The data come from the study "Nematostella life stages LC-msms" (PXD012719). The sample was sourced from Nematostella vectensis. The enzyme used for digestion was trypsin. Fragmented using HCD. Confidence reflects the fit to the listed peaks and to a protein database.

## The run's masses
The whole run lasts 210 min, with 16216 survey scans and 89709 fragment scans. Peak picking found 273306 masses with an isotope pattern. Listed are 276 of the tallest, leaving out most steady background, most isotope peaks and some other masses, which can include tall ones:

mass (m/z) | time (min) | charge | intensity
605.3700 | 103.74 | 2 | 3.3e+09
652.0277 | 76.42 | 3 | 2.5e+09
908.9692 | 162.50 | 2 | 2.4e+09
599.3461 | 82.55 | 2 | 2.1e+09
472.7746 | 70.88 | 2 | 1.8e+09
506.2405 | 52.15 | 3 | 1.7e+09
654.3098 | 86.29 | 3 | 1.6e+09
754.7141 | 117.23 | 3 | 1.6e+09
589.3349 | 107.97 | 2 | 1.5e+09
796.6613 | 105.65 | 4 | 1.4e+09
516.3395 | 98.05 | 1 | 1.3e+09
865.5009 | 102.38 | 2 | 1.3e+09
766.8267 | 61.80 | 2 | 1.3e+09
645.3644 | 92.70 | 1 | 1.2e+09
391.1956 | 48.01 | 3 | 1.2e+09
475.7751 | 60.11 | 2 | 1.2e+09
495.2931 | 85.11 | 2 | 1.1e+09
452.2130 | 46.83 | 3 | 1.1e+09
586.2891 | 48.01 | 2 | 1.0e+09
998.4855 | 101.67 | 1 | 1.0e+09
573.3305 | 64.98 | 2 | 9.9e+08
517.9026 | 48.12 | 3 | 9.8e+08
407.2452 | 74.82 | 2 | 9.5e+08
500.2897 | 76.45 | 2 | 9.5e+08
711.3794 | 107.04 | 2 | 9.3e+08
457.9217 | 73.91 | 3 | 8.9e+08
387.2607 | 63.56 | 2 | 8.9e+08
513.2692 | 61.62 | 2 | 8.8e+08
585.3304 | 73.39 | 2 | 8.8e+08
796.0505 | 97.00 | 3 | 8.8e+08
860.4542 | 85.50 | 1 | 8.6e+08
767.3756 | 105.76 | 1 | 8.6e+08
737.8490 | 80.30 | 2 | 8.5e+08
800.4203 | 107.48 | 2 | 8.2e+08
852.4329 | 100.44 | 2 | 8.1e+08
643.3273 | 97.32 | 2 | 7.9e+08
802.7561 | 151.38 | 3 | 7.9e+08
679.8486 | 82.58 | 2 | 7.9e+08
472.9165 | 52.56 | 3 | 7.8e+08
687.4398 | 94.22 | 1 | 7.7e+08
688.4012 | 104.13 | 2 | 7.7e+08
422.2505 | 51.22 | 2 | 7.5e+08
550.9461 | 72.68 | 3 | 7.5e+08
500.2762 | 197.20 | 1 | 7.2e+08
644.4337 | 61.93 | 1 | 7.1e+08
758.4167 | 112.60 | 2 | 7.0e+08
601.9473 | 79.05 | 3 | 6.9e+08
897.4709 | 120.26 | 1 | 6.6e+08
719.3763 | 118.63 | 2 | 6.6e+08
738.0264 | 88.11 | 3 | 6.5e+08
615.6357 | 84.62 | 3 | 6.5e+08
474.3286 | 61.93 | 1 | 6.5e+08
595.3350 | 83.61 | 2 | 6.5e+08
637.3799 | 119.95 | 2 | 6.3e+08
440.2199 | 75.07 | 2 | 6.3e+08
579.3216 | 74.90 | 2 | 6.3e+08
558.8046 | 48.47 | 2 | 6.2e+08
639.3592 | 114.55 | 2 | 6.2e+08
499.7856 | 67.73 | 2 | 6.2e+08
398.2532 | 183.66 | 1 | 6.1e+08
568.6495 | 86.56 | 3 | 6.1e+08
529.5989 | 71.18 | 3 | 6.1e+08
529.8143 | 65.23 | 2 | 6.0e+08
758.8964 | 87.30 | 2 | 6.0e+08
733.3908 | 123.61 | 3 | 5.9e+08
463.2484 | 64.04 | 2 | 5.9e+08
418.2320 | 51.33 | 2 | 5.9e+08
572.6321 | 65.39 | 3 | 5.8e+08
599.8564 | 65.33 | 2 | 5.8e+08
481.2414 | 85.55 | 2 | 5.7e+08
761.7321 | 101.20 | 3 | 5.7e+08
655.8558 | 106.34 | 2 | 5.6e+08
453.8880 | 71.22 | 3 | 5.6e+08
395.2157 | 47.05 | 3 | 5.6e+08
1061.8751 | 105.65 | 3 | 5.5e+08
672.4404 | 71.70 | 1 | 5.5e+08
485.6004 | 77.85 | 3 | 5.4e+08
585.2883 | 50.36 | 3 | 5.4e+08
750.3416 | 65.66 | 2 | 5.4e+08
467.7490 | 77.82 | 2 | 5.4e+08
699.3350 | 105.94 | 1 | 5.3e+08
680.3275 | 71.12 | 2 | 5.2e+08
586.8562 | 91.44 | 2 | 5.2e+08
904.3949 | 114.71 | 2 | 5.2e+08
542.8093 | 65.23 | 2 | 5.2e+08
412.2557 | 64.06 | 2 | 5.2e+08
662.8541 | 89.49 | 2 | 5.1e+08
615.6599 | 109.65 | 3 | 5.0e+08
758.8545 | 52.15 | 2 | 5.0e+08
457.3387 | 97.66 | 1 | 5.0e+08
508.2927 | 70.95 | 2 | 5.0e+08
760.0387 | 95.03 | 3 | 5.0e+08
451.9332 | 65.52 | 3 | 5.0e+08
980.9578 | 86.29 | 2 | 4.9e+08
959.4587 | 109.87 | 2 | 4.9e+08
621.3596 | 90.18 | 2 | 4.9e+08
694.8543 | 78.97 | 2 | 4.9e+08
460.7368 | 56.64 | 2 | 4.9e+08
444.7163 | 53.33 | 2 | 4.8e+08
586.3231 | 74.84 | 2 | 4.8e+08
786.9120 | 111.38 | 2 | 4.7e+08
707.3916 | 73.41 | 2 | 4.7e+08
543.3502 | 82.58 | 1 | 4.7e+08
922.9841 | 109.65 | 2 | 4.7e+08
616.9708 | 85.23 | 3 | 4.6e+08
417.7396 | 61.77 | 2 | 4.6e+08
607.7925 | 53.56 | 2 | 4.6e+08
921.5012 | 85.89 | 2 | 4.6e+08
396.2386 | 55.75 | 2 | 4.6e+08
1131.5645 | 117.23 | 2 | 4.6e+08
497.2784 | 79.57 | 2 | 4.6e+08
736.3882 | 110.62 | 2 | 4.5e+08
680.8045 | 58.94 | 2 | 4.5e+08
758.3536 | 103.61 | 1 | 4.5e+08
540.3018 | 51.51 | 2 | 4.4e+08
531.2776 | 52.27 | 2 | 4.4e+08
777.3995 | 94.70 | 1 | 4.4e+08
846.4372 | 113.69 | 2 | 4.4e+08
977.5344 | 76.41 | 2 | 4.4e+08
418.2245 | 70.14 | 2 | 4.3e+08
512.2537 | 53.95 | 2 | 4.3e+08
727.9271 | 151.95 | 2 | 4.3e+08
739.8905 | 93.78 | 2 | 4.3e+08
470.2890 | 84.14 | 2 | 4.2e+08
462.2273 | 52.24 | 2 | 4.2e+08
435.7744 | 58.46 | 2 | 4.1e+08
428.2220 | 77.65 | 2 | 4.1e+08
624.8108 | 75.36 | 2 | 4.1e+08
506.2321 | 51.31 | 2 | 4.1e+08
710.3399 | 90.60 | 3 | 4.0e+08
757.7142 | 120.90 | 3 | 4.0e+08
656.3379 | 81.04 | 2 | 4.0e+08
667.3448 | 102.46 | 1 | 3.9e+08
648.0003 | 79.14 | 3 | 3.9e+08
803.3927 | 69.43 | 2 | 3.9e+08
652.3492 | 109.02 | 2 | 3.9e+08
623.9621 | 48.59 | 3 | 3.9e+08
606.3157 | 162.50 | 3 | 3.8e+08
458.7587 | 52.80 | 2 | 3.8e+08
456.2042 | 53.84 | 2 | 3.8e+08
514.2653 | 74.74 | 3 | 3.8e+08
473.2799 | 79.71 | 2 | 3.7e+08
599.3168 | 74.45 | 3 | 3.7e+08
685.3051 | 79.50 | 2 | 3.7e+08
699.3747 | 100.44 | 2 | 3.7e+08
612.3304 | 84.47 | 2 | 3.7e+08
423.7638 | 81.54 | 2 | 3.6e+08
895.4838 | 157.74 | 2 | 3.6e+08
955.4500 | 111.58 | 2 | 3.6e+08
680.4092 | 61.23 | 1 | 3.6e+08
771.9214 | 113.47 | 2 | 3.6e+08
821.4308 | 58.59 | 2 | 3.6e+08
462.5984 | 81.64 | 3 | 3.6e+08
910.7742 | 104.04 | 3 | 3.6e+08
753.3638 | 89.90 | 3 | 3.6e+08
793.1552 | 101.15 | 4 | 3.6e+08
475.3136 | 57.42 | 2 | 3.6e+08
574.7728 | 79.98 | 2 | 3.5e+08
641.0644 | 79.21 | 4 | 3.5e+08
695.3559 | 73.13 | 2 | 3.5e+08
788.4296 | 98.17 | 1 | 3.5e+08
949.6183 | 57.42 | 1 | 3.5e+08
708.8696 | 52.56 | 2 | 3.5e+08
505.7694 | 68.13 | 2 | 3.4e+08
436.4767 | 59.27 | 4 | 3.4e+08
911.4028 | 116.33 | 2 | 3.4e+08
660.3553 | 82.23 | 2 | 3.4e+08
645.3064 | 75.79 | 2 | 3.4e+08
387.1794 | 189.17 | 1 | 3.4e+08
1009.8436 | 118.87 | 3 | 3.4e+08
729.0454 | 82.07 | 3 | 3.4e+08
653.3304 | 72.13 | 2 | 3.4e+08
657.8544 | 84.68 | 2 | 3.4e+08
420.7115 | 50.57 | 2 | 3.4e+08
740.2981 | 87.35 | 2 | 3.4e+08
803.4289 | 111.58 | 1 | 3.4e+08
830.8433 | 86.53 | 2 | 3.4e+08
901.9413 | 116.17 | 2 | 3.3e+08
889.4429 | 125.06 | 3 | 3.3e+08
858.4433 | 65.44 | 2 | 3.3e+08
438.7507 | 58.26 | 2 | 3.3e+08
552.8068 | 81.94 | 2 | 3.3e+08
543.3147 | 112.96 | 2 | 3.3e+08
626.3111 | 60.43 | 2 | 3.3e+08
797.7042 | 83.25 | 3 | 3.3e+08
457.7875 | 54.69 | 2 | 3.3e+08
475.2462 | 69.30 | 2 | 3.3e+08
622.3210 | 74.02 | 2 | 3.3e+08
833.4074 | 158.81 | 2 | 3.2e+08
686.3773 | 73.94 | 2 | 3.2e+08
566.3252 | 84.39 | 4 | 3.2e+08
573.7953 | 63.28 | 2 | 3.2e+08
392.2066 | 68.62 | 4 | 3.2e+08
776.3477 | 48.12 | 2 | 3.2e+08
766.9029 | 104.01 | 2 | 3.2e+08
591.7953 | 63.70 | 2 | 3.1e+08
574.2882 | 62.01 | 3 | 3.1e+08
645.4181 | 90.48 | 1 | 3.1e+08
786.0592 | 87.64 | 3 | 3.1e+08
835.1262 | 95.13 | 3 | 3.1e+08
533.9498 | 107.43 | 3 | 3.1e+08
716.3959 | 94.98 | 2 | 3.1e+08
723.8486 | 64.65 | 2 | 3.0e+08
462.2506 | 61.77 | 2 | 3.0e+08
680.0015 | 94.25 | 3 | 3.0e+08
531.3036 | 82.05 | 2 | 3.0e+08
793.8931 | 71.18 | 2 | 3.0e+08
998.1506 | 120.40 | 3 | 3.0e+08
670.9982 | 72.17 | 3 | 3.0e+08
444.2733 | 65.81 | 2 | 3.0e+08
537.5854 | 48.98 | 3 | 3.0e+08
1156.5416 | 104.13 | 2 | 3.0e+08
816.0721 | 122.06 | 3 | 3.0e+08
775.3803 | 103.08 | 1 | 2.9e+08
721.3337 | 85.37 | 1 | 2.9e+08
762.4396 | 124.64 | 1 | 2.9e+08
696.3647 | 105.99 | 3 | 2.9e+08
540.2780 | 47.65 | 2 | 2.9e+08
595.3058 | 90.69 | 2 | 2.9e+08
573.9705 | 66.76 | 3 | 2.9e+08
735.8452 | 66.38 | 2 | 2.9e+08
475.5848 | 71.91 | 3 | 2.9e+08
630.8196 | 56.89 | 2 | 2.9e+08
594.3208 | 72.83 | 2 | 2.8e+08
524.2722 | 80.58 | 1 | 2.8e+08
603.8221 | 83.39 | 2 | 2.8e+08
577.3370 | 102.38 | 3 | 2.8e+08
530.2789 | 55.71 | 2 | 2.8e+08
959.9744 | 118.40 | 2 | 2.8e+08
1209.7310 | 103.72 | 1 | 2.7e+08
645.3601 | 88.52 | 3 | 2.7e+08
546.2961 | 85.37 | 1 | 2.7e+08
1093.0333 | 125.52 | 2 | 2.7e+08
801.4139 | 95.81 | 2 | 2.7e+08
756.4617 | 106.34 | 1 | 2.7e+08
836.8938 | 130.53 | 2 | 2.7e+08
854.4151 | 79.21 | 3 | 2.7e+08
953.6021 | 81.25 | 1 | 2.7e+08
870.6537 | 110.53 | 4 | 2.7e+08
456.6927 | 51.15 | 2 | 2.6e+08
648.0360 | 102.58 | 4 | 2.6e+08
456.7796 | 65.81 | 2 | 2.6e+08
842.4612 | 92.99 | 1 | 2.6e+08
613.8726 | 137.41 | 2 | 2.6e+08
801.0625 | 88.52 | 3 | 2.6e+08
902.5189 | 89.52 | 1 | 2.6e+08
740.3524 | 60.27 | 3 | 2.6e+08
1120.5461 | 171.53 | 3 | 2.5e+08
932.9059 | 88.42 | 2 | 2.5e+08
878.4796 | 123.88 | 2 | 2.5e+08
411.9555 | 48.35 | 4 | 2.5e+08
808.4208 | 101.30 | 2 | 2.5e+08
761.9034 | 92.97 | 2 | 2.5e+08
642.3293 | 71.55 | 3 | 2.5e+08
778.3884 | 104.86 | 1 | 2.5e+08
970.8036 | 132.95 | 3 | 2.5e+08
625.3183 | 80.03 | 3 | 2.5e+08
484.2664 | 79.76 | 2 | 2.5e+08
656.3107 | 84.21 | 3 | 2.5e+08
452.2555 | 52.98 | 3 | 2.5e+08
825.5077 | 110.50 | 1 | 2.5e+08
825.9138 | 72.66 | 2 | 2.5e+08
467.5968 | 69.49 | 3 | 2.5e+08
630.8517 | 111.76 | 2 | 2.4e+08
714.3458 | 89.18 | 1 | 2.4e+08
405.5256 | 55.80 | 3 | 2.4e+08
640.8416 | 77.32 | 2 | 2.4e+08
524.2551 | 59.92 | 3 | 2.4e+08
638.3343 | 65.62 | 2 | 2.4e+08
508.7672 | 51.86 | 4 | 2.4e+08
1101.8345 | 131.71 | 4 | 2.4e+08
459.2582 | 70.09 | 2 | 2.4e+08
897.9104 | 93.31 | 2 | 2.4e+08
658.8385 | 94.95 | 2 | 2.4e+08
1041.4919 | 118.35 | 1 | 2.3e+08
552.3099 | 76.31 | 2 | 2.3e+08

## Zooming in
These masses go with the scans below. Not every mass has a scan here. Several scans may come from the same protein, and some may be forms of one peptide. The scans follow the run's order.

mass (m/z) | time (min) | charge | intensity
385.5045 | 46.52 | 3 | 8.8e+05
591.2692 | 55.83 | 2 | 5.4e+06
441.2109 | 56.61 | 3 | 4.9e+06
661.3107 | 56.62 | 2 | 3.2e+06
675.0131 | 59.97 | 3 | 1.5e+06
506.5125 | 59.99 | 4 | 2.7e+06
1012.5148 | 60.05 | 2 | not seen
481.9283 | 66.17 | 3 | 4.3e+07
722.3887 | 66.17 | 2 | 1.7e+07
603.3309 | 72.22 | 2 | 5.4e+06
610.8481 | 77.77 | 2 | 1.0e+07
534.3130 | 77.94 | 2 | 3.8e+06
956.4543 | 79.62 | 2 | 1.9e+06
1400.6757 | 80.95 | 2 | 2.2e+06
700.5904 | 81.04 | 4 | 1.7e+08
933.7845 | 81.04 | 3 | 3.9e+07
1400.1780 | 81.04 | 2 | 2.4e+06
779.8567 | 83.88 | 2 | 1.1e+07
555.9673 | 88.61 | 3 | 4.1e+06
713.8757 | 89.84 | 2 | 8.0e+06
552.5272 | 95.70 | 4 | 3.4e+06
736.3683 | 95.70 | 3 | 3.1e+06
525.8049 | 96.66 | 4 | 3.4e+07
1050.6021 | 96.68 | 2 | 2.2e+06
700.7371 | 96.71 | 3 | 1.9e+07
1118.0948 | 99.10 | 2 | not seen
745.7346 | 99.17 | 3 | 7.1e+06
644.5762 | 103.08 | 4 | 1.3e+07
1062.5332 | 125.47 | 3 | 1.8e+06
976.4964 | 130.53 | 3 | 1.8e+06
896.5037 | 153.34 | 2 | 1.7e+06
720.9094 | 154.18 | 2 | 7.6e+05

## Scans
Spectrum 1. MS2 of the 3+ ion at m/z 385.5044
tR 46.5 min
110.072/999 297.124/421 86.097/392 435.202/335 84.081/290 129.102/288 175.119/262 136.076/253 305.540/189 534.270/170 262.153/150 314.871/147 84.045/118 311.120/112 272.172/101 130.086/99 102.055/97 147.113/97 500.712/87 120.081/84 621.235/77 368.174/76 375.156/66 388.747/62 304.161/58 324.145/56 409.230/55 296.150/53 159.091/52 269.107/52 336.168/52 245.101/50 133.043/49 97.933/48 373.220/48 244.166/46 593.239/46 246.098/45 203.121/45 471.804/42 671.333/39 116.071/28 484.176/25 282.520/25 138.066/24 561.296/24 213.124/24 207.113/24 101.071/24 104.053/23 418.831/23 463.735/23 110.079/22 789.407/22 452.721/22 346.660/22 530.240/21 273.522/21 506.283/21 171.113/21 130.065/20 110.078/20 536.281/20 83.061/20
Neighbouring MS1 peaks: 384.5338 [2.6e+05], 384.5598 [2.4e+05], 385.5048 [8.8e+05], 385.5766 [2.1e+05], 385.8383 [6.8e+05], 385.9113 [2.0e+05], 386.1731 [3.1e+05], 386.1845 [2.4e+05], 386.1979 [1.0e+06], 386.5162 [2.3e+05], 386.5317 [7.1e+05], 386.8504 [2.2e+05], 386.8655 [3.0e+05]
ID: HWC[+57.0215]HVMER (confident)
Peak annotations: 175.119 is y1; 304.161 is y2; 435.202 is y3; 534.270 is y4; 671.333 is y5; 336.168 is y5++; 324.145 is b2; 484.176 is b3; 621.235 is b4; 311.120 is b4++; 500.712 is y7-NH3++; 296.150 is a2; 593.239 is a4; 368.174 is int(HVM); 84.045 is immonium E-H2O; 102.055 is immonium E; 104.053 is immonium M; 110.072 is immonium H; 133.043 is immonium C(cam); 159.091 is immonium W

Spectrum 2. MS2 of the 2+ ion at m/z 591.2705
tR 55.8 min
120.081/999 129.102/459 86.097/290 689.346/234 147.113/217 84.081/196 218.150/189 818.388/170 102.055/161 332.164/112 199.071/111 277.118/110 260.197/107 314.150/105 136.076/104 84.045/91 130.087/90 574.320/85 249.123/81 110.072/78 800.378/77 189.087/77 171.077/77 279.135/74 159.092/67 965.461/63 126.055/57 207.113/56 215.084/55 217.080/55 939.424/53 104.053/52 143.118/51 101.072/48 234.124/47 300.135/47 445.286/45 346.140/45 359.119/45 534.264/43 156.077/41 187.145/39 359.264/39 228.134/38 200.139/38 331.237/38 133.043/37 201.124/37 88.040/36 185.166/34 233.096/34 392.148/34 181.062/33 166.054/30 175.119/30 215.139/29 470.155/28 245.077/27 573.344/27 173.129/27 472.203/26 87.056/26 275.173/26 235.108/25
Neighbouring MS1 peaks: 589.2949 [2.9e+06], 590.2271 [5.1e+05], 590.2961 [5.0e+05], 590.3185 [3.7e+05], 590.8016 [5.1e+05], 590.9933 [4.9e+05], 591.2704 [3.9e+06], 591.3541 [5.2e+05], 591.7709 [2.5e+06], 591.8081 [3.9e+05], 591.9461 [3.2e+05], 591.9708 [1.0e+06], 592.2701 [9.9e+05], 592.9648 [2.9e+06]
ID: ESFEDENIAK (confident)
Peak annotations: 147.113 is y1; 218.150 is y2; 331.237 is y3; 574.320 is y5; 689.346 is y6; 818.388 is y7; 965.461 is y8; 217.080 is b2; 129.102 is y1-H2O; 130.087 is y1-NH3; 200.139 is y2-H2O; 201.124 is y2-NH3; 800.378 is y7-H2O; 199.071 is b2-H2O; 346.140 is b3-H2O; 102.055 is a1; 189.087 is a2; 207.113 is int(SF-CO); 228.134 is int(NI); 235.108 is int(SF); 245.077 is int(ED); 249.123 is int(FE-CO); 277.118 is int(FE); 359.119 is int(DEN); 392.148 is int(FED); 472.203 is int(DENI); 84.045 is immonium E-H2O; 84.081 is immonium K-NH3; 86.097 is immonium L/I; 87.056 is immonium N; 88.040 is immonium D; 120.081 is immonium F

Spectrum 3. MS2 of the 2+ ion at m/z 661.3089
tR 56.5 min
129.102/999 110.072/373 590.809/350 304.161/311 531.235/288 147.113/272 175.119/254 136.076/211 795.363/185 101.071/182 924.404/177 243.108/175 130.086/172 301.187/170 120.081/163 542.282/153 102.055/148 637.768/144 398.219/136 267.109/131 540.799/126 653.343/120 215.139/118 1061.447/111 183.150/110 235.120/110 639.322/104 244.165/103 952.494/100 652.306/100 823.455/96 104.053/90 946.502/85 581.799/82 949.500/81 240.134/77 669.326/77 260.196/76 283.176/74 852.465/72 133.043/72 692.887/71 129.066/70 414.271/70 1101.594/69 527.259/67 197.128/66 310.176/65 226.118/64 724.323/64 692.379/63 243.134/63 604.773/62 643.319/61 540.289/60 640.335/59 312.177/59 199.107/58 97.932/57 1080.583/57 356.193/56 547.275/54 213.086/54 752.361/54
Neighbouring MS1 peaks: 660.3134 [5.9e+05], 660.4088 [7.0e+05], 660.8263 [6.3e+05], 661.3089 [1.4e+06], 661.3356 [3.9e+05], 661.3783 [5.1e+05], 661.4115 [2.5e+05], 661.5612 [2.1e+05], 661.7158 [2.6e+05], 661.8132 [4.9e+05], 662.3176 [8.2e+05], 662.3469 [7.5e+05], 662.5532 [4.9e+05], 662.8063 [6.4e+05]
ID: LFHEATFGDER (probable)
Peak annotations: 175.119 is y1; 304.161 is y2; 724.323 is y6; 795.363 is y7; 924.404 is y8; 531.235 is y9++; 604.773 is y10++; 398.219 is b3; 527.259 is b4; 652.306 is p-H2O++; 102.055 is immonium E; 110.072 is immonium H; 120.081 is immonium F

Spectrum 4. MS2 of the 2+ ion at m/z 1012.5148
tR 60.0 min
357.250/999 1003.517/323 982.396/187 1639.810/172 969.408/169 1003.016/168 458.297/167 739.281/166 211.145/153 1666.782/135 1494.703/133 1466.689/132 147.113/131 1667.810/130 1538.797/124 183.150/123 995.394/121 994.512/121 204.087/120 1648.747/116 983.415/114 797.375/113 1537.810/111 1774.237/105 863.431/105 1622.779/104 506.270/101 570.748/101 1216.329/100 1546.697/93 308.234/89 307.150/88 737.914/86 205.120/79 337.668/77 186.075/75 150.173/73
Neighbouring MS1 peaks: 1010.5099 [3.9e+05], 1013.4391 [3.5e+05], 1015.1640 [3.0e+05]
ID: SC[+57.0215]YRGDKDSIAQIATPIK picked at isotope +1 (probable)
Peak annotations: 147.113 is y1; 357.250 is y3; 458.297 is y4; 739.281 is b6; 982.396 is b8; 1494.703 is b13; 1666.782 is b15; 1003.016 is p-H2O++; 183.150 is int(PI-CO); 211.145 is int(PI); 1003.517 is p-H2O++ iso1

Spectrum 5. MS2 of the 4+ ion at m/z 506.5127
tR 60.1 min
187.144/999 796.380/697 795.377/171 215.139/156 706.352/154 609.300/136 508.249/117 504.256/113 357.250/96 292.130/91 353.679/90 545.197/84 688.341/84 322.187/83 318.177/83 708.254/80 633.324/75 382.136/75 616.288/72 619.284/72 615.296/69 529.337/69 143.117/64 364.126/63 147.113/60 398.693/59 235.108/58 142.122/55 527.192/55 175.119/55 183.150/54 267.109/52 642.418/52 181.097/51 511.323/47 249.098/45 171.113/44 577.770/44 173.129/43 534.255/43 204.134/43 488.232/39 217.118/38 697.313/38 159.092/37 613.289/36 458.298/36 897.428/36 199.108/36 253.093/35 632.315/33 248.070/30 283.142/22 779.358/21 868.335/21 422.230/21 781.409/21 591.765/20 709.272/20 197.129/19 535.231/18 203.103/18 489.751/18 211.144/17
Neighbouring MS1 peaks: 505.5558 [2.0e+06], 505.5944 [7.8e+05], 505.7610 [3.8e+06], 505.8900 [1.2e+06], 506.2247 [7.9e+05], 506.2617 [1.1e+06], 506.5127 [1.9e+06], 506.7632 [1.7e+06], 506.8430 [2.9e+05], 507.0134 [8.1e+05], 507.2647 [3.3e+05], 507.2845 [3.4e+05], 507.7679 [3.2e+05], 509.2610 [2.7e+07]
ID: SC[+57.0215]YRGDKDSIAQIATPIK (probable)
Peak annotations: 147.113 is y1; 357.250 is y3; 458.298 is y4; 529.337 is y5; 642.418 is y6; 248.070 is b2; 535.231 is b9++; 591.765 is b10++; 511.323 is y5-H2O

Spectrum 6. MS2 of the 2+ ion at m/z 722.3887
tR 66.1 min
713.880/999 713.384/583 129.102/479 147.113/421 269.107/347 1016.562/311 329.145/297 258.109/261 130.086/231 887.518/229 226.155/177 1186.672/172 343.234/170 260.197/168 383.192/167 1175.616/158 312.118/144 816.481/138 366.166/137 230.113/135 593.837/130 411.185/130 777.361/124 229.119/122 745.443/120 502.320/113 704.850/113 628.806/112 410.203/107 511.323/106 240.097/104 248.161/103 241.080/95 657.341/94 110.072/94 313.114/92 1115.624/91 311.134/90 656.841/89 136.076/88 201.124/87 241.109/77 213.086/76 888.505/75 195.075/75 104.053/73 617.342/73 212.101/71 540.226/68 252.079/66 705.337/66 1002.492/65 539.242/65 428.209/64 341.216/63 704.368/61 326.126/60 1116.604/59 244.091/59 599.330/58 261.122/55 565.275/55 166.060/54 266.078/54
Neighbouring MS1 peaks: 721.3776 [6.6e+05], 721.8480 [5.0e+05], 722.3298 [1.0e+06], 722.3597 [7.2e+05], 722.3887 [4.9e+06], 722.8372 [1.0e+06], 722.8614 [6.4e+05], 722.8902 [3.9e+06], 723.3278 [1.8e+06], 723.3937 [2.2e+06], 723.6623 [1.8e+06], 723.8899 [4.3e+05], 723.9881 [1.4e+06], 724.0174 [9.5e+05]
ID: QEAVEAAKDELLK (confident)
Peak annotations: 147.113 is y1; 260.197 is y2; 502.320 is y4; 617.342 is y5; 745.443 is y6; 816.481 is y7; 887.518 is y8; 1016.562 is y9; 1115.624 is y10; 1186.672 is y11; 593.837 is y11++; 258.109 is b2; 329.145 is b3; 428.209 is b4; 129.102 is y1-H2O; 130.086 is y1-NH3; 599.330 is y5-H2O; 240.097 is b2-H2O; 241.080 is b2-NH3; 311.134 is b3-H2O; 312.118 is b3-NH3; 410.203 is b4-H2O; 411.185 is b4-NH3; 539.242 is b5-H2O; 540.226 is b5-NH3; 230.113 is a2; 713.384 is p-H2O++; 713.880 is p-NH3++; 201.124 is int(VE-CO); 229.119 is int(VE)

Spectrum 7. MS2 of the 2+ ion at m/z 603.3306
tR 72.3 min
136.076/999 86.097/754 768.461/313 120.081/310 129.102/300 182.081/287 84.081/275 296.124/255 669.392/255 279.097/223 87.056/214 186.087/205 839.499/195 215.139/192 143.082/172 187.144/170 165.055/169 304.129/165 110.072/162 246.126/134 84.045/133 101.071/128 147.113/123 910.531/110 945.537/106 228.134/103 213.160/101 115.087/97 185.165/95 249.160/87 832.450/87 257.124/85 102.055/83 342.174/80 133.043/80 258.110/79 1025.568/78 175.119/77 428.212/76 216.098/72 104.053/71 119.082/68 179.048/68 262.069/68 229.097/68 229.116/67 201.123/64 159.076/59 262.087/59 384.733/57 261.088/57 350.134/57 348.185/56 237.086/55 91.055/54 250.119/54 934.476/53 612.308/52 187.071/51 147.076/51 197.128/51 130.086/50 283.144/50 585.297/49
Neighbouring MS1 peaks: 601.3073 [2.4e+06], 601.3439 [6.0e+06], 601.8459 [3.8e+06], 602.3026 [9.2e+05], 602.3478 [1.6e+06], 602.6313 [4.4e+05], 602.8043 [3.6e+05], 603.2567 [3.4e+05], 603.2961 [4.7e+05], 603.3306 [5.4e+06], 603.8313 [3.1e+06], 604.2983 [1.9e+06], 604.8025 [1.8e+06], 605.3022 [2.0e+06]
ID: KLNAELVAANY (confident)
Peak annotations: 182.081 is y1; 296.124 is y2; 669.392 is b6; 768.461 is b7; 384.733 is b7++; 839.499 is b8; 910.531 is b9; 279.097 is y2-NH3; 350.134 is y3-NH3; 257.124 is int(AAN); 428.212 is int(LNAE); 84.045 is immonium E-H2O; 84.081 is immonium K-NH3; 86.097 is immonium L/I; 87.056 is immonium N; 102.055 is immonium E; 136.076 is immonium Y

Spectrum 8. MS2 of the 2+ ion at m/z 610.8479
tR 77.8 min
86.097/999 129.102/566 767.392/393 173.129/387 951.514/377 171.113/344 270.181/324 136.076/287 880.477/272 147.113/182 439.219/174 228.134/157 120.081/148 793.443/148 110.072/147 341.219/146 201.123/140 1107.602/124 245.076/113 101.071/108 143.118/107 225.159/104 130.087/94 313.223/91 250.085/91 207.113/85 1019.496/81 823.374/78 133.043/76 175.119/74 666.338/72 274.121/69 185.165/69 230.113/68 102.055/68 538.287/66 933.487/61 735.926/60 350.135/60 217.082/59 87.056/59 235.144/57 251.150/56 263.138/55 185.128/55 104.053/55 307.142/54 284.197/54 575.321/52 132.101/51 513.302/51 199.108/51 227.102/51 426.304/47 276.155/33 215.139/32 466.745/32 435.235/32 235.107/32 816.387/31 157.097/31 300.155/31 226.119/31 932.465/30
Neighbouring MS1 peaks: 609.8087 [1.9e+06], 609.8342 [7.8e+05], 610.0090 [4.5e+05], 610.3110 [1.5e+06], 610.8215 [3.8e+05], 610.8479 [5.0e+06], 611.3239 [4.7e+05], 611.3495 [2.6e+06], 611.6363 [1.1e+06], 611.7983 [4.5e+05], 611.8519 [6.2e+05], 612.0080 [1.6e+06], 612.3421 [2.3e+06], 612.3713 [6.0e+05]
ID: LGVALTQVYEK (confident)
Peak annotations: 147.113 is y1; 276.155 is y2; 439.219 is y3; 538.287 is y4; 767.392 is y6; 880.477 is y7; 951.514 is y8; 1107.602 is y10; 171.113 is b2; 270.181 is b3; 341.219 is b4; 129.102 is y1-H2O; 130.087 is y1-NH3; 143.118 is a2; 313.223 is a4; 157.097 is int(GV); 185.128 is int(AL); 215.139 is int(LT); 228.134 is int(QV); 230.113 is int(TQ); 235.144 is int(VY-CO); 263.138 is int(VY); 284.197 is int(VAL); 86.097 is immonium L/I; 101.071 is immonium Q; 102.055 is immonium E; 136.076 is immonium Y

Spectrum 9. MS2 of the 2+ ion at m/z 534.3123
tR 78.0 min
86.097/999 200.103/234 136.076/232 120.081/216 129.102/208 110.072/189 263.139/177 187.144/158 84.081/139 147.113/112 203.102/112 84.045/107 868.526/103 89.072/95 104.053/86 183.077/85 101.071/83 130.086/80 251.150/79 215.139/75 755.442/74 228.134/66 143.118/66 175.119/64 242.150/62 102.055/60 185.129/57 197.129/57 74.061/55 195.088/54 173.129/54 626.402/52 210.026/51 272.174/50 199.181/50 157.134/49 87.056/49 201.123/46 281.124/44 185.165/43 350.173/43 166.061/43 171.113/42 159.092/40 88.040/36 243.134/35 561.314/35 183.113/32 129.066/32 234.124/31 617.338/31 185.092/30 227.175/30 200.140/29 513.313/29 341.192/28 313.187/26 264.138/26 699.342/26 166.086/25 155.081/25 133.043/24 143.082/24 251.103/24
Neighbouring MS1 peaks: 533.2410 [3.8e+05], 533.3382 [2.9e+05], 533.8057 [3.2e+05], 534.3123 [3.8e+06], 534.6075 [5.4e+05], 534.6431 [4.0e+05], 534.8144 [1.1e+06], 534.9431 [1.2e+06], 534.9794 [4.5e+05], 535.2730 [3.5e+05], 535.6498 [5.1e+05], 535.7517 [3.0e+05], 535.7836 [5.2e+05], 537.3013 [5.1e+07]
ID: AQIEIQIPR (confident)
Peak annotations: 175.119 is y1; 272.174 is y2; 513.313 is y4; 626.402 is y5; 755.442 is y6; 868.526 is y7; 200.103 is b2; 313.187 is b3; 183.077 is b2-NH3; 84.045 is immonium E-H2O; 86.097 is immonium L/I; 101.071 is immonium Q; 102.055 is immonium E

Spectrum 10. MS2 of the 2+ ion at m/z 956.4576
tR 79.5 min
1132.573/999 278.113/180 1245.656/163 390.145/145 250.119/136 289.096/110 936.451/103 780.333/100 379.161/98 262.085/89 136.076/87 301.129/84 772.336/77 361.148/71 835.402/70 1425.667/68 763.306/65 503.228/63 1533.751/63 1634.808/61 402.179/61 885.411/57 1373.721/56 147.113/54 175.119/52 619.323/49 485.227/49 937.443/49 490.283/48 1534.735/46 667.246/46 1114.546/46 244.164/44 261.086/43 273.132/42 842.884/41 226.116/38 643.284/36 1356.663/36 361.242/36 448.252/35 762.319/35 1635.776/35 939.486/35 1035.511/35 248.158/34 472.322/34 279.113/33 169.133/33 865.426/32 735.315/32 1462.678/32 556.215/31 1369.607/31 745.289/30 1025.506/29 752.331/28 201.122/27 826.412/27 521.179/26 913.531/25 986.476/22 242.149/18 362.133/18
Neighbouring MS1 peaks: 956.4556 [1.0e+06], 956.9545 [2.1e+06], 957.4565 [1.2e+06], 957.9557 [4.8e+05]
ID: NYTC[+57.0215]QLPVTSEEELTK (confident)
Peak annotations: 147.113 is y1; 248.158 is y2; 361.242 is y3; 490.283 is y4; 619.323 is y5; 835.402 is y7; 936.451 is y8; 1035.511 is y9; 1132.573 is y10; 1245.656 is y11; 1373.721 is y12; 1533.751 is y13; 1634.808 is y14; 278.113 is b2; 379.161 is b3; 667.246 is b5; 780.333 is b6; 1114.546 is y10-H2O; 1356.663 is y12-NH3; 261.086 is b2-NH3; 361.148 is b3-H2O; 362.133 is b3-NH3; 521.179 is b4-H2O; 762.319 is b6-H2O; 763.306 is b6-NH3; 250.119 is a2; 201.122 is int(VT); 242.149 is int(QL); 262.085 is int(TC[+57.0215]); 289.096 is int(C[+57.0215]Q); 390.145 is int(TC[+57.0215]Q); 402.179 is int(C[+57.0215]QL); 503.228 is int(TC[+57.0215]QL); 136.076 is immonium Y

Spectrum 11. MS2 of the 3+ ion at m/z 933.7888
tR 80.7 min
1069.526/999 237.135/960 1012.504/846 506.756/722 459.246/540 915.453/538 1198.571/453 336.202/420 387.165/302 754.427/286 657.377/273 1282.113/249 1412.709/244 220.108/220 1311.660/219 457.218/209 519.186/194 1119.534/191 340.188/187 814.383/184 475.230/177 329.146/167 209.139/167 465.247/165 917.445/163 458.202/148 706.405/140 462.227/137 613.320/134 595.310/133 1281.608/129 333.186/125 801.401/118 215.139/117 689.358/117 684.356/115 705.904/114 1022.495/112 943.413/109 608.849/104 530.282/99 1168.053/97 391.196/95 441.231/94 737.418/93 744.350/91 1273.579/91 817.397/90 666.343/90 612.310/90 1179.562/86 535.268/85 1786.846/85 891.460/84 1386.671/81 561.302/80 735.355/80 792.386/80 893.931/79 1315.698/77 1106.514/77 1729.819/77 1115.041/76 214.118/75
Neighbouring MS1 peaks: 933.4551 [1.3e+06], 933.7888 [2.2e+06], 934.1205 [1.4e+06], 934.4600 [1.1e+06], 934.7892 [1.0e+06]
ID: VHVEFSDEKDSITLEGPPEQVESAR picked at isotope +1 (confident)
Peak annotations: 333.186 is y3; 462.227 is y4; 561.302 is y5; 689.358 is y6; 915.453 is y8; 1012.504 is y9; 506.756 is y9++; 1069.526 is y10; 535.268 is y10++; 1198.571 is y11; 1311.660 is y12; 1412.709 is y13; 1281.608 is y23++; 237.135 is b2; 336.202 is b3; 465.247 is b4; 612.310 is b5; 814.383 is b7; 943.413 is b8; 1273.579 is b11; 1386.671 is b12; 744.350 is b13++; 1729.819 is b15; 1786.846 is b16; 893.931 is b16++; 1119.534 is b20++; 735.355 is b13-H2O++; 792.386 is b14-NH3++; 209.139 is a2; 215.139 is int(IT); 1282.113 is y23++ iso1

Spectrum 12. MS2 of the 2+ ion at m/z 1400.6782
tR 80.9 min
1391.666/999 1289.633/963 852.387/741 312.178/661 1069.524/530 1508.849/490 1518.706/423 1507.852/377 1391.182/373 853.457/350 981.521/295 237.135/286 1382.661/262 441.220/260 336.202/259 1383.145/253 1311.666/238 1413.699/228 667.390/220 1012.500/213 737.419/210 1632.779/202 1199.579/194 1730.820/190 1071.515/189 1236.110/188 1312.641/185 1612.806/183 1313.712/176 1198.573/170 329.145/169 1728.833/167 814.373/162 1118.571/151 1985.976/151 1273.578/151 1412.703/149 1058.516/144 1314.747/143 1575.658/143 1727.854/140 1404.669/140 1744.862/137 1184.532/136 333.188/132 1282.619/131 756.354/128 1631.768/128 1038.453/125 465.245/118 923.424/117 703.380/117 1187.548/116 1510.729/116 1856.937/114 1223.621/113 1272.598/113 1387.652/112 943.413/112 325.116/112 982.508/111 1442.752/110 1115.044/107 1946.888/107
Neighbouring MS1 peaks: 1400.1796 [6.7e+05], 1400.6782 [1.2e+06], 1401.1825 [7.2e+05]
ID: VHVEFSDEKDSITLEGPPEQVESAR picked at isotope +2 (confident)
Peak annotations: 333.188 is y3; 1012.500 is y9; 1069.524 is y10; 1198.573 is y11; 1311.666 is y12; 1412.703 is y13; 1612.806 is y15; 1727.854 is y16; 237.135 is b2; 336.202 is b3; 465.245 is b4; 814.373 is b7; 943.413 is b8; 1071.515 is b9; 1273.578 is b11; 1312.641 is b24++; 1272.598 is y23-H2O++; 1391.182 is p-NH3++; 1199.579 is y11 iso1; 1413.699 is y13 iso1

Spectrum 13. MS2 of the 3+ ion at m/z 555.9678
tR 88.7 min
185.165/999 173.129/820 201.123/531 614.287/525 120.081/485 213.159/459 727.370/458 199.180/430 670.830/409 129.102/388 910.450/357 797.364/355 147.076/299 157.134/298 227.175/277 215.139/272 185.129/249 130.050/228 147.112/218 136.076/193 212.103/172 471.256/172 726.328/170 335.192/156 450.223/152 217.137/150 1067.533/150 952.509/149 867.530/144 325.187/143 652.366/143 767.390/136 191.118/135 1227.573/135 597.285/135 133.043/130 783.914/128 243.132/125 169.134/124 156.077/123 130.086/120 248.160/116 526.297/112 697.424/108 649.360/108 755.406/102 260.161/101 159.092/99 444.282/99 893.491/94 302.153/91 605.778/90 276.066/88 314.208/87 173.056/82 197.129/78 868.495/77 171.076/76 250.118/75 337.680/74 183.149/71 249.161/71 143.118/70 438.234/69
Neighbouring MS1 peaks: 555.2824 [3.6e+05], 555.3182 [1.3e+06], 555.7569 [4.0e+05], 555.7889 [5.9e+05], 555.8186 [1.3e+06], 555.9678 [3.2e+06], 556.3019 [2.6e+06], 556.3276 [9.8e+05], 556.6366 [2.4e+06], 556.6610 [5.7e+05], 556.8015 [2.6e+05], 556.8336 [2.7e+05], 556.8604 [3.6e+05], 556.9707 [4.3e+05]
ID: VLLLC[+57.0215]DGKDGFLSTK (confident)
Peak annotations: 147.112 is y1; 248.160 is y2; 335.192 is y3; 652.366 is y6; 767.390 is y7; 952.509 is y9; 1067.533 is y10; 1227.573 is y11; 614.287 is y11++; 670.830 is y12++; 727.370 is y13++; 783.914 is y14++; 213.159 is b2; 129.102 is y1-H2O; 130.086 is y1-NH3; 605.778 is y11-NH3++; 185.165 is a2; 120.081 is immonium F; 133.043 is immonium C(cam)

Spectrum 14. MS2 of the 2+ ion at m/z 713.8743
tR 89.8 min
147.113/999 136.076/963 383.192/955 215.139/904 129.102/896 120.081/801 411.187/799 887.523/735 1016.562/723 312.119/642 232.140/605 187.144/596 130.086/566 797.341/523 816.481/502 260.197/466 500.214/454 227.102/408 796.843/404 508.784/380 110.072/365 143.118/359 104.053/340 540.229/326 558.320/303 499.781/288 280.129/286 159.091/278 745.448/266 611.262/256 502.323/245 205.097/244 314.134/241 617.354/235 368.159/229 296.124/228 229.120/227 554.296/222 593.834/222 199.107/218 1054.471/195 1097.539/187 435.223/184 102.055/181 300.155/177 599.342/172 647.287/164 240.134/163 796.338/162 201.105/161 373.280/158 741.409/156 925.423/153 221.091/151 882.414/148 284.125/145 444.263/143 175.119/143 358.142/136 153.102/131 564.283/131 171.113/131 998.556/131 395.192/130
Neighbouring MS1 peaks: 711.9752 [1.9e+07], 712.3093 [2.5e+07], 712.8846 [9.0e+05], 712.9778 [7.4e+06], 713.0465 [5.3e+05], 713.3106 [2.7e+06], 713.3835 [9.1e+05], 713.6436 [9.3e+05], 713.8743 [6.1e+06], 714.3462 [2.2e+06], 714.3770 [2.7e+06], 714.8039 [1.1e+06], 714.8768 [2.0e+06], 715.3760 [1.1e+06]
Against scan 6, the neutral mass is about 17.03 Da lighter. The peaks in common include that scan's y2, y4, y5, y6, y7, y8, y9 and y11++. Shifted by that mass: scan 6's b3 to 312.119, b4 to 411.187.
ID: [-17.0265]-QEAVEAAKDELLK (confident)
Peak annotations: 147.113 is y1; 260.197 is y2; 373.280 is y3; 502.323 is y4; 617.354 is y5; 745.448 is y6; 816.481 is y7; 887.523 is y8; 444.263 is y8++; 1016.562 is y9; 508.784 is y9++; 558.320 is y10++; 593.834 is y11++; 312.119 is b3; 411.187 is b4; 540.229 is b5; 611.262 is b6; 925.423 is b9; 1054.471 is b10; 129.102 is y1-H2O; 130.086 is y1-NH3; 599.342 is y5-H2O; 998.556 is y9-H2O; 499.781 is y9-H2O++; 284.125 is a3; 383.192 is a4; 143.118 is int(AV-CO); 171.113 is int(AV); 229.120 is int(VE); 300.155 is int(EAV); 102.055 is immonium E

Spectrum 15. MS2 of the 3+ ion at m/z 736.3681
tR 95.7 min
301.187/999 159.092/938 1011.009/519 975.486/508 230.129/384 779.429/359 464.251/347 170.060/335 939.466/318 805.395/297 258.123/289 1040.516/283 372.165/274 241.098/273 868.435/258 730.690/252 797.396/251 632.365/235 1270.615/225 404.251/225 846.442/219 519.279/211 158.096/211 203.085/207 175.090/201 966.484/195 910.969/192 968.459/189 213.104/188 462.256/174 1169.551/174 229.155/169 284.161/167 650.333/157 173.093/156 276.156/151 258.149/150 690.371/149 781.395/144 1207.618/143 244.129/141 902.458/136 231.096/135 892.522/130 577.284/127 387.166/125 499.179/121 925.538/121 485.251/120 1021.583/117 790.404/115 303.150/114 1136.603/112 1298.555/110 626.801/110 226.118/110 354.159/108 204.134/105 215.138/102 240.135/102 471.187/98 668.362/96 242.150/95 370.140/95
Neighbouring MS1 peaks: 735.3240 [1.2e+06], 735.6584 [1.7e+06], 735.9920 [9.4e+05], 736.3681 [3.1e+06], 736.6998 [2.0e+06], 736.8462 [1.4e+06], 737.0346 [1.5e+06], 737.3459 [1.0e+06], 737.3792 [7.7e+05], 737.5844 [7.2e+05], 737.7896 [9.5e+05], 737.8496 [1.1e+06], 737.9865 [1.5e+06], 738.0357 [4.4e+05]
ID: WAEELQDKADELFLDKEK (confident)
Peak annotations: 276.156 is y2; 404.251 is y3; 519.279 is y4; 632.365 is y5; 779.429 is y6; 892.522 is y7; 1136.603 is y9; 1207.618 is y10; 668.362 is y11++; 846.442 is y14++; 910.969 is y15++; 975.486 is y16++; 1011.009 is y17++; 258.123 is b2; 387.166 is b3; 966.484 is b16++; 258.149 is y2-H2O; 781.395 is y13-NH3++; 902.458 is y15-NH3++; 1298.555 is b11-NH3; 230.129 is a2; 730.690 is p-NH3+++; 242.150 is int(LQ); 244.129 is int(DK); 159.092 is immonium W

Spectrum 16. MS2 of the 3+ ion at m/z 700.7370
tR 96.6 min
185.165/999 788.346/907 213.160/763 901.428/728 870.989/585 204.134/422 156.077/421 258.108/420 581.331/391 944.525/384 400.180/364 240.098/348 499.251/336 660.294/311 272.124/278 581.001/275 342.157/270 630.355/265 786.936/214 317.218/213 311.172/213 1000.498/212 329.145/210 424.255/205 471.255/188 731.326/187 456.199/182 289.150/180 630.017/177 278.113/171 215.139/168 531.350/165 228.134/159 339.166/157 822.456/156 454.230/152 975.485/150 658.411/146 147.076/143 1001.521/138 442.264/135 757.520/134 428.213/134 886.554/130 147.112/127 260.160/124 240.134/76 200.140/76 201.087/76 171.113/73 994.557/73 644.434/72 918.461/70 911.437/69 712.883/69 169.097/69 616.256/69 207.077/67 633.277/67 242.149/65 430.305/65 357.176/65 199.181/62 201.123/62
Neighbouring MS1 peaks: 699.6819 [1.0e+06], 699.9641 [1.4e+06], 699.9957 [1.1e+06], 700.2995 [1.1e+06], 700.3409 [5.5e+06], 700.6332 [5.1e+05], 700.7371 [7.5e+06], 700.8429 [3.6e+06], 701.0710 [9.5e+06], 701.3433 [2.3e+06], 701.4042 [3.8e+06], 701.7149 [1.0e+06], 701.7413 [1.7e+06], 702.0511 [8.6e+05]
ID: IVFPAAKDEDKELITIIGK (confident)
Peak annotations: 147.112 is y1; 204.134 is y2; 317.218 is y3; 430.305 is y4; 531.350 is y5; 644.434 is y6; 757.520 is y7; 886.554 is y8; 822.456 is y15++; 870.989 is y16++; 944.525 is y17++; 630.017 is y17+++; 213.160 is b2; 185.165 is a2; 240.134 is int(PAA); 630.355 is y17+++ iso1

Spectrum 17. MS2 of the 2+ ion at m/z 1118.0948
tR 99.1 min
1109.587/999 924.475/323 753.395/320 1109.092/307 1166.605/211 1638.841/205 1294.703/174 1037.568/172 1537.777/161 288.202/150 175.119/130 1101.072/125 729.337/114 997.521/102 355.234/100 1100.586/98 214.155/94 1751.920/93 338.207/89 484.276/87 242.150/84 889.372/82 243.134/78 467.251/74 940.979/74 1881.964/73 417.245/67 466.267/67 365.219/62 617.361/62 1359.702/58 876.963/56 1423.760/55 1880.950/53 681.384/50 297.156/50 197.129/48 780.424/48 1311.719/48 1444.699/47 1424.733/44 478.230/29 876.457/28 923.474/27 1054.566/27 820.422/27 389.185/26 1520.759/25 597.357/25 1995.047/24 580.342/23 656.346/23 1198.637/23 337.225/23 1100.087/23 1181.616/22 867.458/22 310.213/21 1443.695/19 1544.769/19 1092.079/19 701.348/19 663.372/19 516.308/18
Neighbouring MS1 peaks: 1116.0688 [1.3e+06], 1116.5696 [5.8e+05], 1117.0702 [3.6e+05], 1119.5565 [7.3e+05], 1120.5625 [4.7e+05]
ID: QLLELTNEKELGSYTVEIR (confident)
Peak annotations: 175.119 is y1; 288.202 is y2; 417.245 is y3; 516.308 is y4; 617.361 is y5; 780.424 is y6; 867.458 is y7; 924.475 is y8; 1037.568 is y9; 1166.605 is y10; 1294.703 is y11; 1423.760 is y12; 1537.777 is y13; 1638.841 is y14; 1751.920 is y15; 876.457 is y15++; 1880.950 is y16; 940.979 is y16++; 997.521 is y17++; 242.150 is b2; 355.234 is b3; 484.276 is b4; 597.357 is b5; 1198.637 is b10; 1311.719 is b11; 1520.759 is y13-NH3; 337.225 is b3-H2O; 338.207 is b3-NH3; 466.267 is b4-H2O; 467.251 is b4-NH3; 580.342 is b5-NH3; 681.384 is b6-NH3; 923.474 is b8-H2O; 1181.616 is b10-NH3; 214.155 is a2; 1109.092 is p-H2O++; 1109.587 is p-NH3++; 243.134 is int(LE); 876.963 is y15++ iso1; 1881.964 is y16 iso1

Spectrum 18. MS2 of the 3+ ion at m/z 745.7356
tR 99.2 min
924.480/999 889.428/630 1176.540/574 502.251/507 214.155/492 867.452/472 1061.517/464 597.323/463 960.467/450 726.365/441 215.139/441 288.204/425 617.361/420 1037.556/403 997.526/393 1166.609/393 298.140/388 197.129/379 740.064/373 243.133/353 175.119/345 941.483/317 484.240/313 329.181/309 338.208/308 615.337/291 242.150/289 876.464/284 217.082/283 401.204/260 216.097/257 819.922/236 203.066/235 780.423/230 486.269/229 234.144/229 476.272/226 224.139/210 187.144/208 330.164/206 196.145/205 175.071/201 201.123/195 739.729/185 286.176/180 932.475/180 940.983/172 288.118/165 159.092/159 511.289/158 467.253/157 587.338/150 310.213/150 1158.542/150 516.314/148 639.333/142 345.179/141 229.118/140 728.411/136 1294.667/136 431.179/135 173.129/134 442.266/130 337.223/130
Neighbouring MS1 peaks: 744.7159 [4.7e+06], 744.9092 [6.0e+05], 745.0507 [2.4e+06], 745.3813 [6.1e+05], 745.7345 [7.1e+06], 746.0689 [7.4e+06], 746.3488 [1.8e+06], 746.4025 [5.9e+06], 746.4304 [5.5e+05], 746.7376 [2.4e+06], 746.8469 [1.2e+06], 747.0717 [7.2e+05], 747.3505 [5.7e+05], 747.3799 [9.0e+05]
The same neutral mass as scan 17, at another charge and at about the same time. Recurring here: scan 17's y6, y7, y8, y9, y10, y15++, y16++ and y17++.
ID: QLLELTNEKELGSYTVEIR (confident)
Peak annotations: 175.119 is y1; 288.204 is y2; 516.314 is y4; 617.361 is y5; 780.423 is y6; 867.452 is y7; 924.480 is y8; 1037.556 is y9; 1166.609 is y10; 819.922 is y14++; 876.464 is y15++; 940.983 is y16++; 997.526 is y17++; 242.150 is b2; 932.475 is y16-NH3++; 224.139 is b2-H2O; 337.223 is b3-H2O; 338.208 is b3-NH3; 467.253 is b4-NH3; 214.155 is a2; 739.729 is p-H2O+++; 740.064 is p-NH3+++; 173.129 is int(TV-CO); 187.144 is int(LT-CO); 197.129 is int(LT-H2O); 201.123 is int(TV); 215.139 is int(LT); 216.097 is int(TN); 229.118 is int(VE); 243.133 is int(LE); 329.181 is int(LTN); 330.164 is int(TVE); 941.483 is y16++ iso1

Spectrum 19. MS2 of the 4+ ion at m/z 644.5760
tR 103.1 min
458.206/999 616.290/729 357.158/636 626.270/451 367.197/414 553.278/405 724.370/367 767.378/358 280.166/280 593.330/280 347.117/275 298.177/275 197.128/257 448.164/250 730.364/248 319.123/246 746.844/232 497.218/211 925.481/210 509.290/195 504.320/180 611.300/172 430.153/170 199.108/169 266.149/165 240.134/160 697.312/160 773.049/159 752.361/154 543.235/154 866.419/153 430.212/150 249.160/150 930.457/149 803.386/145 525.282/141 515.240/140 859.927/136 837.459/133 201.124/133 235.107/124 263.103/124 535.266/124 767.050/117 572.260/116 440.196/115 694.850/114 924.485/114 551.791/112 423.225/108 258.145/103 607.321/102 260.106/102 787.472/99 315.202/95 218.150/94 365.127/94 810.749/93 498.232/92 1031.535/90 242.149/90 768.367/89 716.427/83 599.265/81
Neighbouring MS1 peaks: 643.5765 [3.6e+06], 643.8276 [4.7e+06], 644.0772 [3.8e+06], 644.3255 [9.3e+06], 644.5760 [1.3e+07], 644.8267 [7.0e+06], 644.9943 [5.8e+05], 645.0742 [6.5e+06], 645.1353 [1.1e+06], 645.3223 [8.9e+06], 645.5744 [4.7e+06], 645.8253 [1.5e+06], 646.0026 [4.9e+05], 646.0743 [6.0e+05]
ID: GSLQDTIKDLDVEEDEAKEQLAK picked at isotope +1 (probable)
Peak annotations: 218.150 is y2; 716.427 is y6; 787.472 is y7; 1031.535 is y9; 694.850 is y12++; 752.361 is y13++; 866.419 is y15++; 930.457 is y16++; 730.364 is y19+++; 773.049 is y20+++; 810.749 is y21+++; 258.145 is b3; 201.124 is y2-NH3; 240.134 is b3-H2O

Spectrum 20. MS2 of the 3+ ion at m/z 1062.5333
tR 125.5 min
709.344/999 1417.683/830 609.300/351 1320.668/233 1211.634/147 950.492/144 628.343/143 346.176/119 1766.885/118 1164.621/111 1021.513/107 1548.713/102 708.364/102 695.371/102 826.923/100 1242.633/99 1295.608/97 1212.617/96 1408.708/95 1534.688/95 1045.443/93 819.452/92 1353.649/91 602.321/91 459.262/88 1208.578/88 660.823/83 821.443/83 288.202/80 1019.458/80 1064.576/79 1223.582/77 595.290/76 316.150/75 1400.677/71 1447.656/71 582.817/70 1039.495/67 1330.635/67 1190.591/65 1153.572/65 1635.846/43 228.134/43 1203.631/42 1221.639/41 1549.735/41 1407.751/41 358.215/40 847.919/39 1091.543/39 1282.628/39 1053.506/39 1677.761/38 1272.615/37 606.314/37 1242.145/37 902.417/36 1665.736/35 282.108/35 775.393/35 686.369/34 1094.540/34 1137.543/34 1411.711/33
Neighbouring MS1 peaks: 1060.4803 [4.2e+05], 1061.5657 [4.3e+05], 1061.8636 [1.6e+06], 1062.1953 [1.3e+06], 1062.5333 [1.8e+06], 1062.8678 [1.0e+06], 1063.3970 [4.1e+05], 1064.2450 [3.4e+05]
ID: GGTIHEILELTGVSVEMPPSDSDSETITLR picked at isotope +2 (confident)
Peak annotations: 288.202 is y2; 819.452 is y7; 1021.513 is y9; 1223.582 is y11; 660.823 is y12++; 1417.683 is y13; 709.344 is y13++; 1548.713 is y14; 1677.761 is y15; 595.290 is b6; 708.364 is b7; 821.443 is b8; 950.492 is b9; 1164.621 is b11; 582.817 is b11++; 1221.639 is b12; 1407.751 is b14; 1635.846 is b16; 1766.885 is b17; 1400.677 is y13-NH3; 1203.631 is b12-H2O; 602.321 is b12-H2O++; 695.371 is b14-H2O++; 316.150 is int(SVE)

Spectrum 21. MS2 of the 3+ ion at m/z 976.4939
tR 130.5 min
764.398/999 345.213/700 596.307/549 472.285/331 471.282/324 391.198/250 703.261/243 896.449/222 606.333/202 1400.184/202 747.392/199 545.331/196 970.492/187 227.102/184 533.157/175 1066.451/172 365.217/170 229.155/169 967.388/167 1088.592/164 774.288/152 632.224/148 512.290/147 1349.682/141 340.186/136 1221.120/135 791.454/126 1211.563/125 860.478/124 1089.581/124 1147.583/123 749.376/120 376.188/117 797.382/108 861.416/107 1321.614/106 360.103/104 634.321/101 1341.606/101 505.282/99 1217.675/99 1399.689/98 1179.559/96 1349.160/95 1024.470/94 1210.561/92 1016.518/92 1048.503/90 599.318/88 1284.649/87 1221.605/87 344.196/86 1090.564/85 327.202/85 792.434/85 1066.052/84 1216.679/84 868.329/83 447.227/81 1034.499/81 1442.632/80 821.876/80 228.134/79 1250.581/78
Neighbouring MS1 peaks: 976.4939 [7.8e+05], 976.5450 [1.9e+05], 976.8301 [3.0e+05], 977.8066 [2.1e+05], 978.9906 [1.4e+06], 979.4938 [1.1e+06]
ID: KTEGAFYVWEEQ[+0.9840]ELKDLLSDSLPTK (probable)
Peak annotations: 345.213 is y3; 545.331 is y5; 747.392 is y7; 860.478 is y8; 1088.592 is y10; 1216.679 is y11; 1016.518 is y17++; 1066.052 is y18++; 1147.583 is y19++; 1221.120 is y20++; 1349.682 is y23++; 1400.184 is y24++; 634.321 is b6; 797.382 is b7; 896.449 is b8; 1211.563 is b10; 1034.499 is b17++; 327.202 is y3-H2O; 970.492 is p-H2O+++; 1217.675 is y11 iso1

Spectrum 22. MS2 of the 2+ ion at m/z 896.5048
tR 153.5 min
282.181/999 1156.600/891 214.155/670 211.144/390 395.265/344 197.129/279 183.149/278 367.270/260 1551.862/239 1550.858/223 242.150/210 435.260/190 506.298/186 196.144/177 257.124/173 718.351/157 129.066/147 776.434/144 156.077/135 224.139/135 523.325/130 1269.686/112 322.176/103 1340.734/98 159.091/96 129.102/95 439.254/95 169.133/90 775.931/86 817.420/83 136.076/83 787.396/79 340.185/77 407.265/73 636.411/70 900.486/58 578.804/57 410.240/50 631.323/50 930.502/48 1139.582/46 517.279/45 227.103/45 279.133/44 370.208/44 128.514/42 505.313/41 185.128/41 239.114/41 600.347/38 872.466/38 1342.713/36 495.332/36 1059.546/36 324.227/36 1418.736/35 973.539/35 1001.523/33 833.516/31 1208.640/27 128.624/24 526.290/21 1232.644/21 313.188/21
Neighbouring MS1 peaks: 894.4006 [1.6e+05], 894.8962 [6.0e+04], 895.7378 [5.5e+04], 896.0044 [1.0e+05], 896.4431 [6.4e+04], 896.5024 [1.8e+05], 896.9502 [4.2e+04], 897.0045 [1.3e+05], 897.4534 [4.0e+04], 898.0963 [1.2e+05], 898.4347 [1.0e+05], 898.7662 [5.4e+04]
ID: QIPLALPELVSNFITH (confident)
Peak annotations: 156.077 is y1; 257.124 is y2; 370.208 is y3; 517.279 is y4; 631.323 is y5; 718.351 is y6; 817.420 is y7; 930.502 is y8; 1059.546 is y9; 1156.600 is y10; 578.804 is y10++; 1269.686 is y11; 1340.734 is y12; 1550.858 is y14; 775.931 is y14++; 242.150 is b2; 523.325 is b5; 636.411 is b6; 239.114 is y2-H2O; 1139.582 is y10-NH3; 224.139 is b2-H2O; 322.176 is b3-NH3; 435.260 is b4-NH3; 505.313 is b5-H2O; 506.298 is b5-NH3; 214.155 is a2; 495.332 is a5; 183.149 is int(IP-CO); 185.128 is int(LA); 211.144 is int(IP); 227.103 is int(PE); 282.181 is int(PLA); 324.227 is int(IPL); 340.185 is int(LPE); 395.265 is int(IPLA); 439.254 is int(PELV); 526.290 is int(PELVS); 776.434 is y14++ iso1; 1551.862 is y14 iso1

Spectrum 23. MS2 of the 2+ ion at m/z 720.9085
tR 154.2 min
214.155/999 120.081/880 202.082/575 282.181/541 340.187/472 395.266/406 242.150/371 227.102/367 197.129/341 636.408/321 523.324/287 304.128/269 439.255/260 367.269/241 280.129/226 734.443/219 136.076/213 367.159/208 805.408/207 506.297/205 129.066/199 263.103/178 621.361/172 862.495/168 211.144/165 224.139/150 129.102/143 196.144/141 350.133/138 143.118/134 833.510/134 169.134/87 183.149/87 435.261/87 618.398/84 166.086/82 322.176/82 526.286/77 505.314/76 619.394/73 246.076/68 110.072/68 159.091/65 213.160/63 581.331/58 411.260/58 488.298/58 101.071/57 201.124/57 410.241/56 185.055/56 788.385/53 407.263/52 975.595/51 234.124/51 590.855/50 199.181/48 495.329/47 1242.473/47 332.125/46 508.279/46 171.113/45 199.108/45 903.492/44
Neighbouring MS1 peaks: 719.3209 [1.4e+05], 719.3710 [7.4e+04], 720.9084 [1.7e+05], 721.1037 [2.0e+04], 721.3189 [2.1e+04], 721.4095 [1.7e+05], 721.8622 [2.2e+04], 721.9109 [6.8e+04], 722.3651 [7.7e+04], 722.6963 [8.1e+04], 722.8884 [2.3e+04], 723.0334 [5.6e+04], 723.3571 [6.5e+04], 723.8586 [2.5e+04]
Against scan 22, the neutral mass is about 351.19 Da lighter. Recurring here: that scan's b2, b5 and b6. Shifted by that mass: scan 22's y4 to 166.086 (y1 here), y5 to 280.129 (y2 here), y6 to 367.159 (y3 here), y10 to 805.408 (y7 here).
ID: QIPLALPELVSNF (confident)
Peak annotations: 166.086 is y1; 280.129 is y2; 367.159 is y3; 805.408 is y7; 242.150 is b2; 523.324 is b5; 636.408 is b6; 862.495 is b8; 975.595 is b9; 263.103 is y2-NH3; 350.133 is y3-NH3; 788.385 is y7-NH3; 224.139 is b2-H2O; 322.176 is b3-NH3; 435.261 is b4-NH3; 505.314 is b5-H2O; 506.297 is b5-NH3; 618.398 is b6-H2O; 101.071 is a1; 214.155 is a2; 495.329 is a5; 183.149 is int(IP-CO); 199.108 is int(PE-CO); 202.082 is int(SN); 211.144 is int(IP); 213.160 is int(LV); 227.102 is int(PE); 282.181 is int(PLA); 340.187 is int(LPE); 395.266 is int(IPLA); 439.255 is int(PELV); 526.286 is int(PELVS); 621.361 is int(PLALPE); 120.081 is immonium F

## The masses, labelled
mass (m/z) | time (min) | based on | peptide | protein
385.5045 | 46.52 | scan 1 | HWC[+57.0215]HVMER | Spermatogenesis-associated protein 20-like TRX domain-containing protein (A7SLB5)
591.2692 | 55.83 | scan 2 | ESFEDENIAK | Spermatogenesis-associated protein 20-like TRX domain-containing protein (A7SLB5)
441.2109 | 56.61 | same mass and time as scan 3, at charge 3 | LFHEATFGDER | K Homology domain-containing protein (A7SFJ6)
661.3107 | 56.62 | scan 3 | LFHEATFGDER | K Homology domain-containing protein (A7SFJ6)
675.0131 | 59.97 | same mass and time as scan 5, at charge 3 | SC[+57.0215]YRGDKDSIAQIATPIK | Spermatogenesis-associated protein 20-like TRX domain-containing protein (A7SLB5)
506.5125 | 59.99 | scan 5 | SC[+57.0215]YRGDKDSIAQIATPIK | Spermatogenesis-associated protein 20-like TRX domain-containing protein (A7SLB5)
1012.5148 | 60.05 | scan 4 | SC[+57.0215]YRGDKDSIAQIATPIK picked at isotope +1 | Spermatogenesis-associated protein 20-like TRX domain-containing protein (A7SLB5)
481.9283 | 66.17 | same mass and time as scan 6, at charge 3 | QEAVEAAKDELLK | K Homology domain-containing protein (A7SFJ6)
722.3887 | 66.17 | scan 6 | QEAVEAAKDELLK | K Homology domain-containing protein (A7SFJ6)
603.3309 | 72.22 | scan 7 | KLNAELVAANY | K Homology domain-containing protein (A7SFJ6)
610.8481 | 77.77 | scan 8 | LGVALTQVYEK | K Homology domain-containing protein (A7SFJ6)
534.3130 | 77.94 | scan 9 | AQIEIQIPR | K Homology domain-containing protein (A7SFJ6)
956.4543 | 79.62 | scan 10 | NYTC[+57.0215]QLPVTSEEELTK | Spermatogenesis-associated protein 20-like TRX domain-containing protein (A7SLB5)
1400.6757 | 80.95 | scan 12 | VHVEFSDEKDSITLEGPPEQVESAR picked at isotope +2 | K Homology domain-containing protein (A7SFJ6)
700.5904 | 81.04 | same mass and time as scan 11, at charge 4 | VHVEFSDEKDSITLEGPPEQVESAR picked at isotope +1 | K Homology domain-containing protein (A7SFJ6)
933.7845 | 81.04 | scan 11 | VHVEFSDEKDSITLEGPPEQVESAR picked at isotope +1 | K Homology domain-containing protein (A7SFJ6)
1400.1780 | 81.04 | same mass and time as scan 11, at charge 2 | VHVEFSDEKDSITLEGPPEQVESAR picked at isotope +1 | K Homology domain-containing protein (A7SFJ6)
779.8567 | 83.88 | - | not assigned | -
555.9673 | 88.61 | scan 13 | VLLLC[+57.0215]DGKDGFLSTK | Spermatogenesis-associated protein 20-like TRX domain-containing protein (A7SLB5)
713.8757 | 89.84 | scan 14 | [-17.0265]-QEAVEAAKDELLK | K Homology domain-containing protein (A7SFJ6)
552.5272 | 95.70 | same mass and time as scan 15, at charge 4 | WAEELQDKADELFLDKEK | Spermatogenesis-associated protein 20-like TRX domain-containing protein (A7SLB5)
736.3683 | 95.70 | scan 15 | WAEELQDKADELFLDKEK | Spermatogenesis-associated protein 20-like TRX domain-containing protein (A7SLB5)
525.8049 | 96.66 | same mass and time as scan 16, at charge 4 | IVFPAAKDEDKELITIIGK | K Homology domain-containing protein (A7SFJ6)
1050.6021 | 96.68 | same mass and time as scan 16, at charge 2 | IVFPAAKDEDKELITIIGK | K Homology domain-containing protein (A7SFJ6)
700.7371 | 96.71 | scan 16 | IVFPAAKDEDKELITIIGK | K Homology domain-containing protein (A7SFJ6)
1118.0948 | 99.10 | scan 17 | QLLELTNEKELGSYTVEIR | K Homology domain-containing protein (A7SFJ6)
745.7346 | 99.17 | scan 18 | QLLELTNEKELGSYTVEIR | K Homology domain-containing protein (A7SFJ6)
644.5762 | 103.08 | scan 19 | GSLQDTIKDLDVEEDEAKEQLAK picked at isotope +1 | Spermatogenesis-associated protein 20-like TRX domain-containing protein (A7SLB5)
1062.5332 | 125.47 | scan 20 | GGTIHEILELTGVSVEMPPSDSDSETITLR picked at isotope +2 | K Homology domain-containing protein (A7SFJ6)
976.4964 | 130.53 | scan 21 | KTEGAFYVWEEQ[+0.9840]ELKDLLSDSLPTK | Spermatogenesis-associated protein 20-like TRX domain-containing protein (A7SLB5)
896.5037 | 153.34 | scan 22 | QIPLALPELVSNFITH | Spermatogenesis-associated protein 20-like TRX domain-containing protein (A7SLB5)
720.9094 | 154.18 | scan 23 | QIPLALPELVSNF | Spermatogenesis-associated protein 20-like TRX domain-containing protein (A7SLB5)

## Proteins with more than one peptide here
- Scans 1, 2, 4, 5, 10, 13, 15, 19, 21, 22 and 23: 10 peptides of Spermatogenesis-associated protein 20-like TRX domain-containing protein (NEMVEDRAFT_v1g171824, A7SLB5). These scans cover residues 61-78, 345-369, 412-434, 505-522, 550-567, 632-647, 681-695 and 716-731 of its 735 residues.
- Scans 3, 6, 7, 8, 9, 11, 12, 14, 16, 17, 18 and 20: 9 peptides of K Homology domain-containing protein (NEMVEDRAFT_v1g211503, A7SFJ6). These scans cover residues 70-80, 132-140, 294-323, 329-339, 376-400, 471-481, 614-632 and 660-691 of its 1175 residues.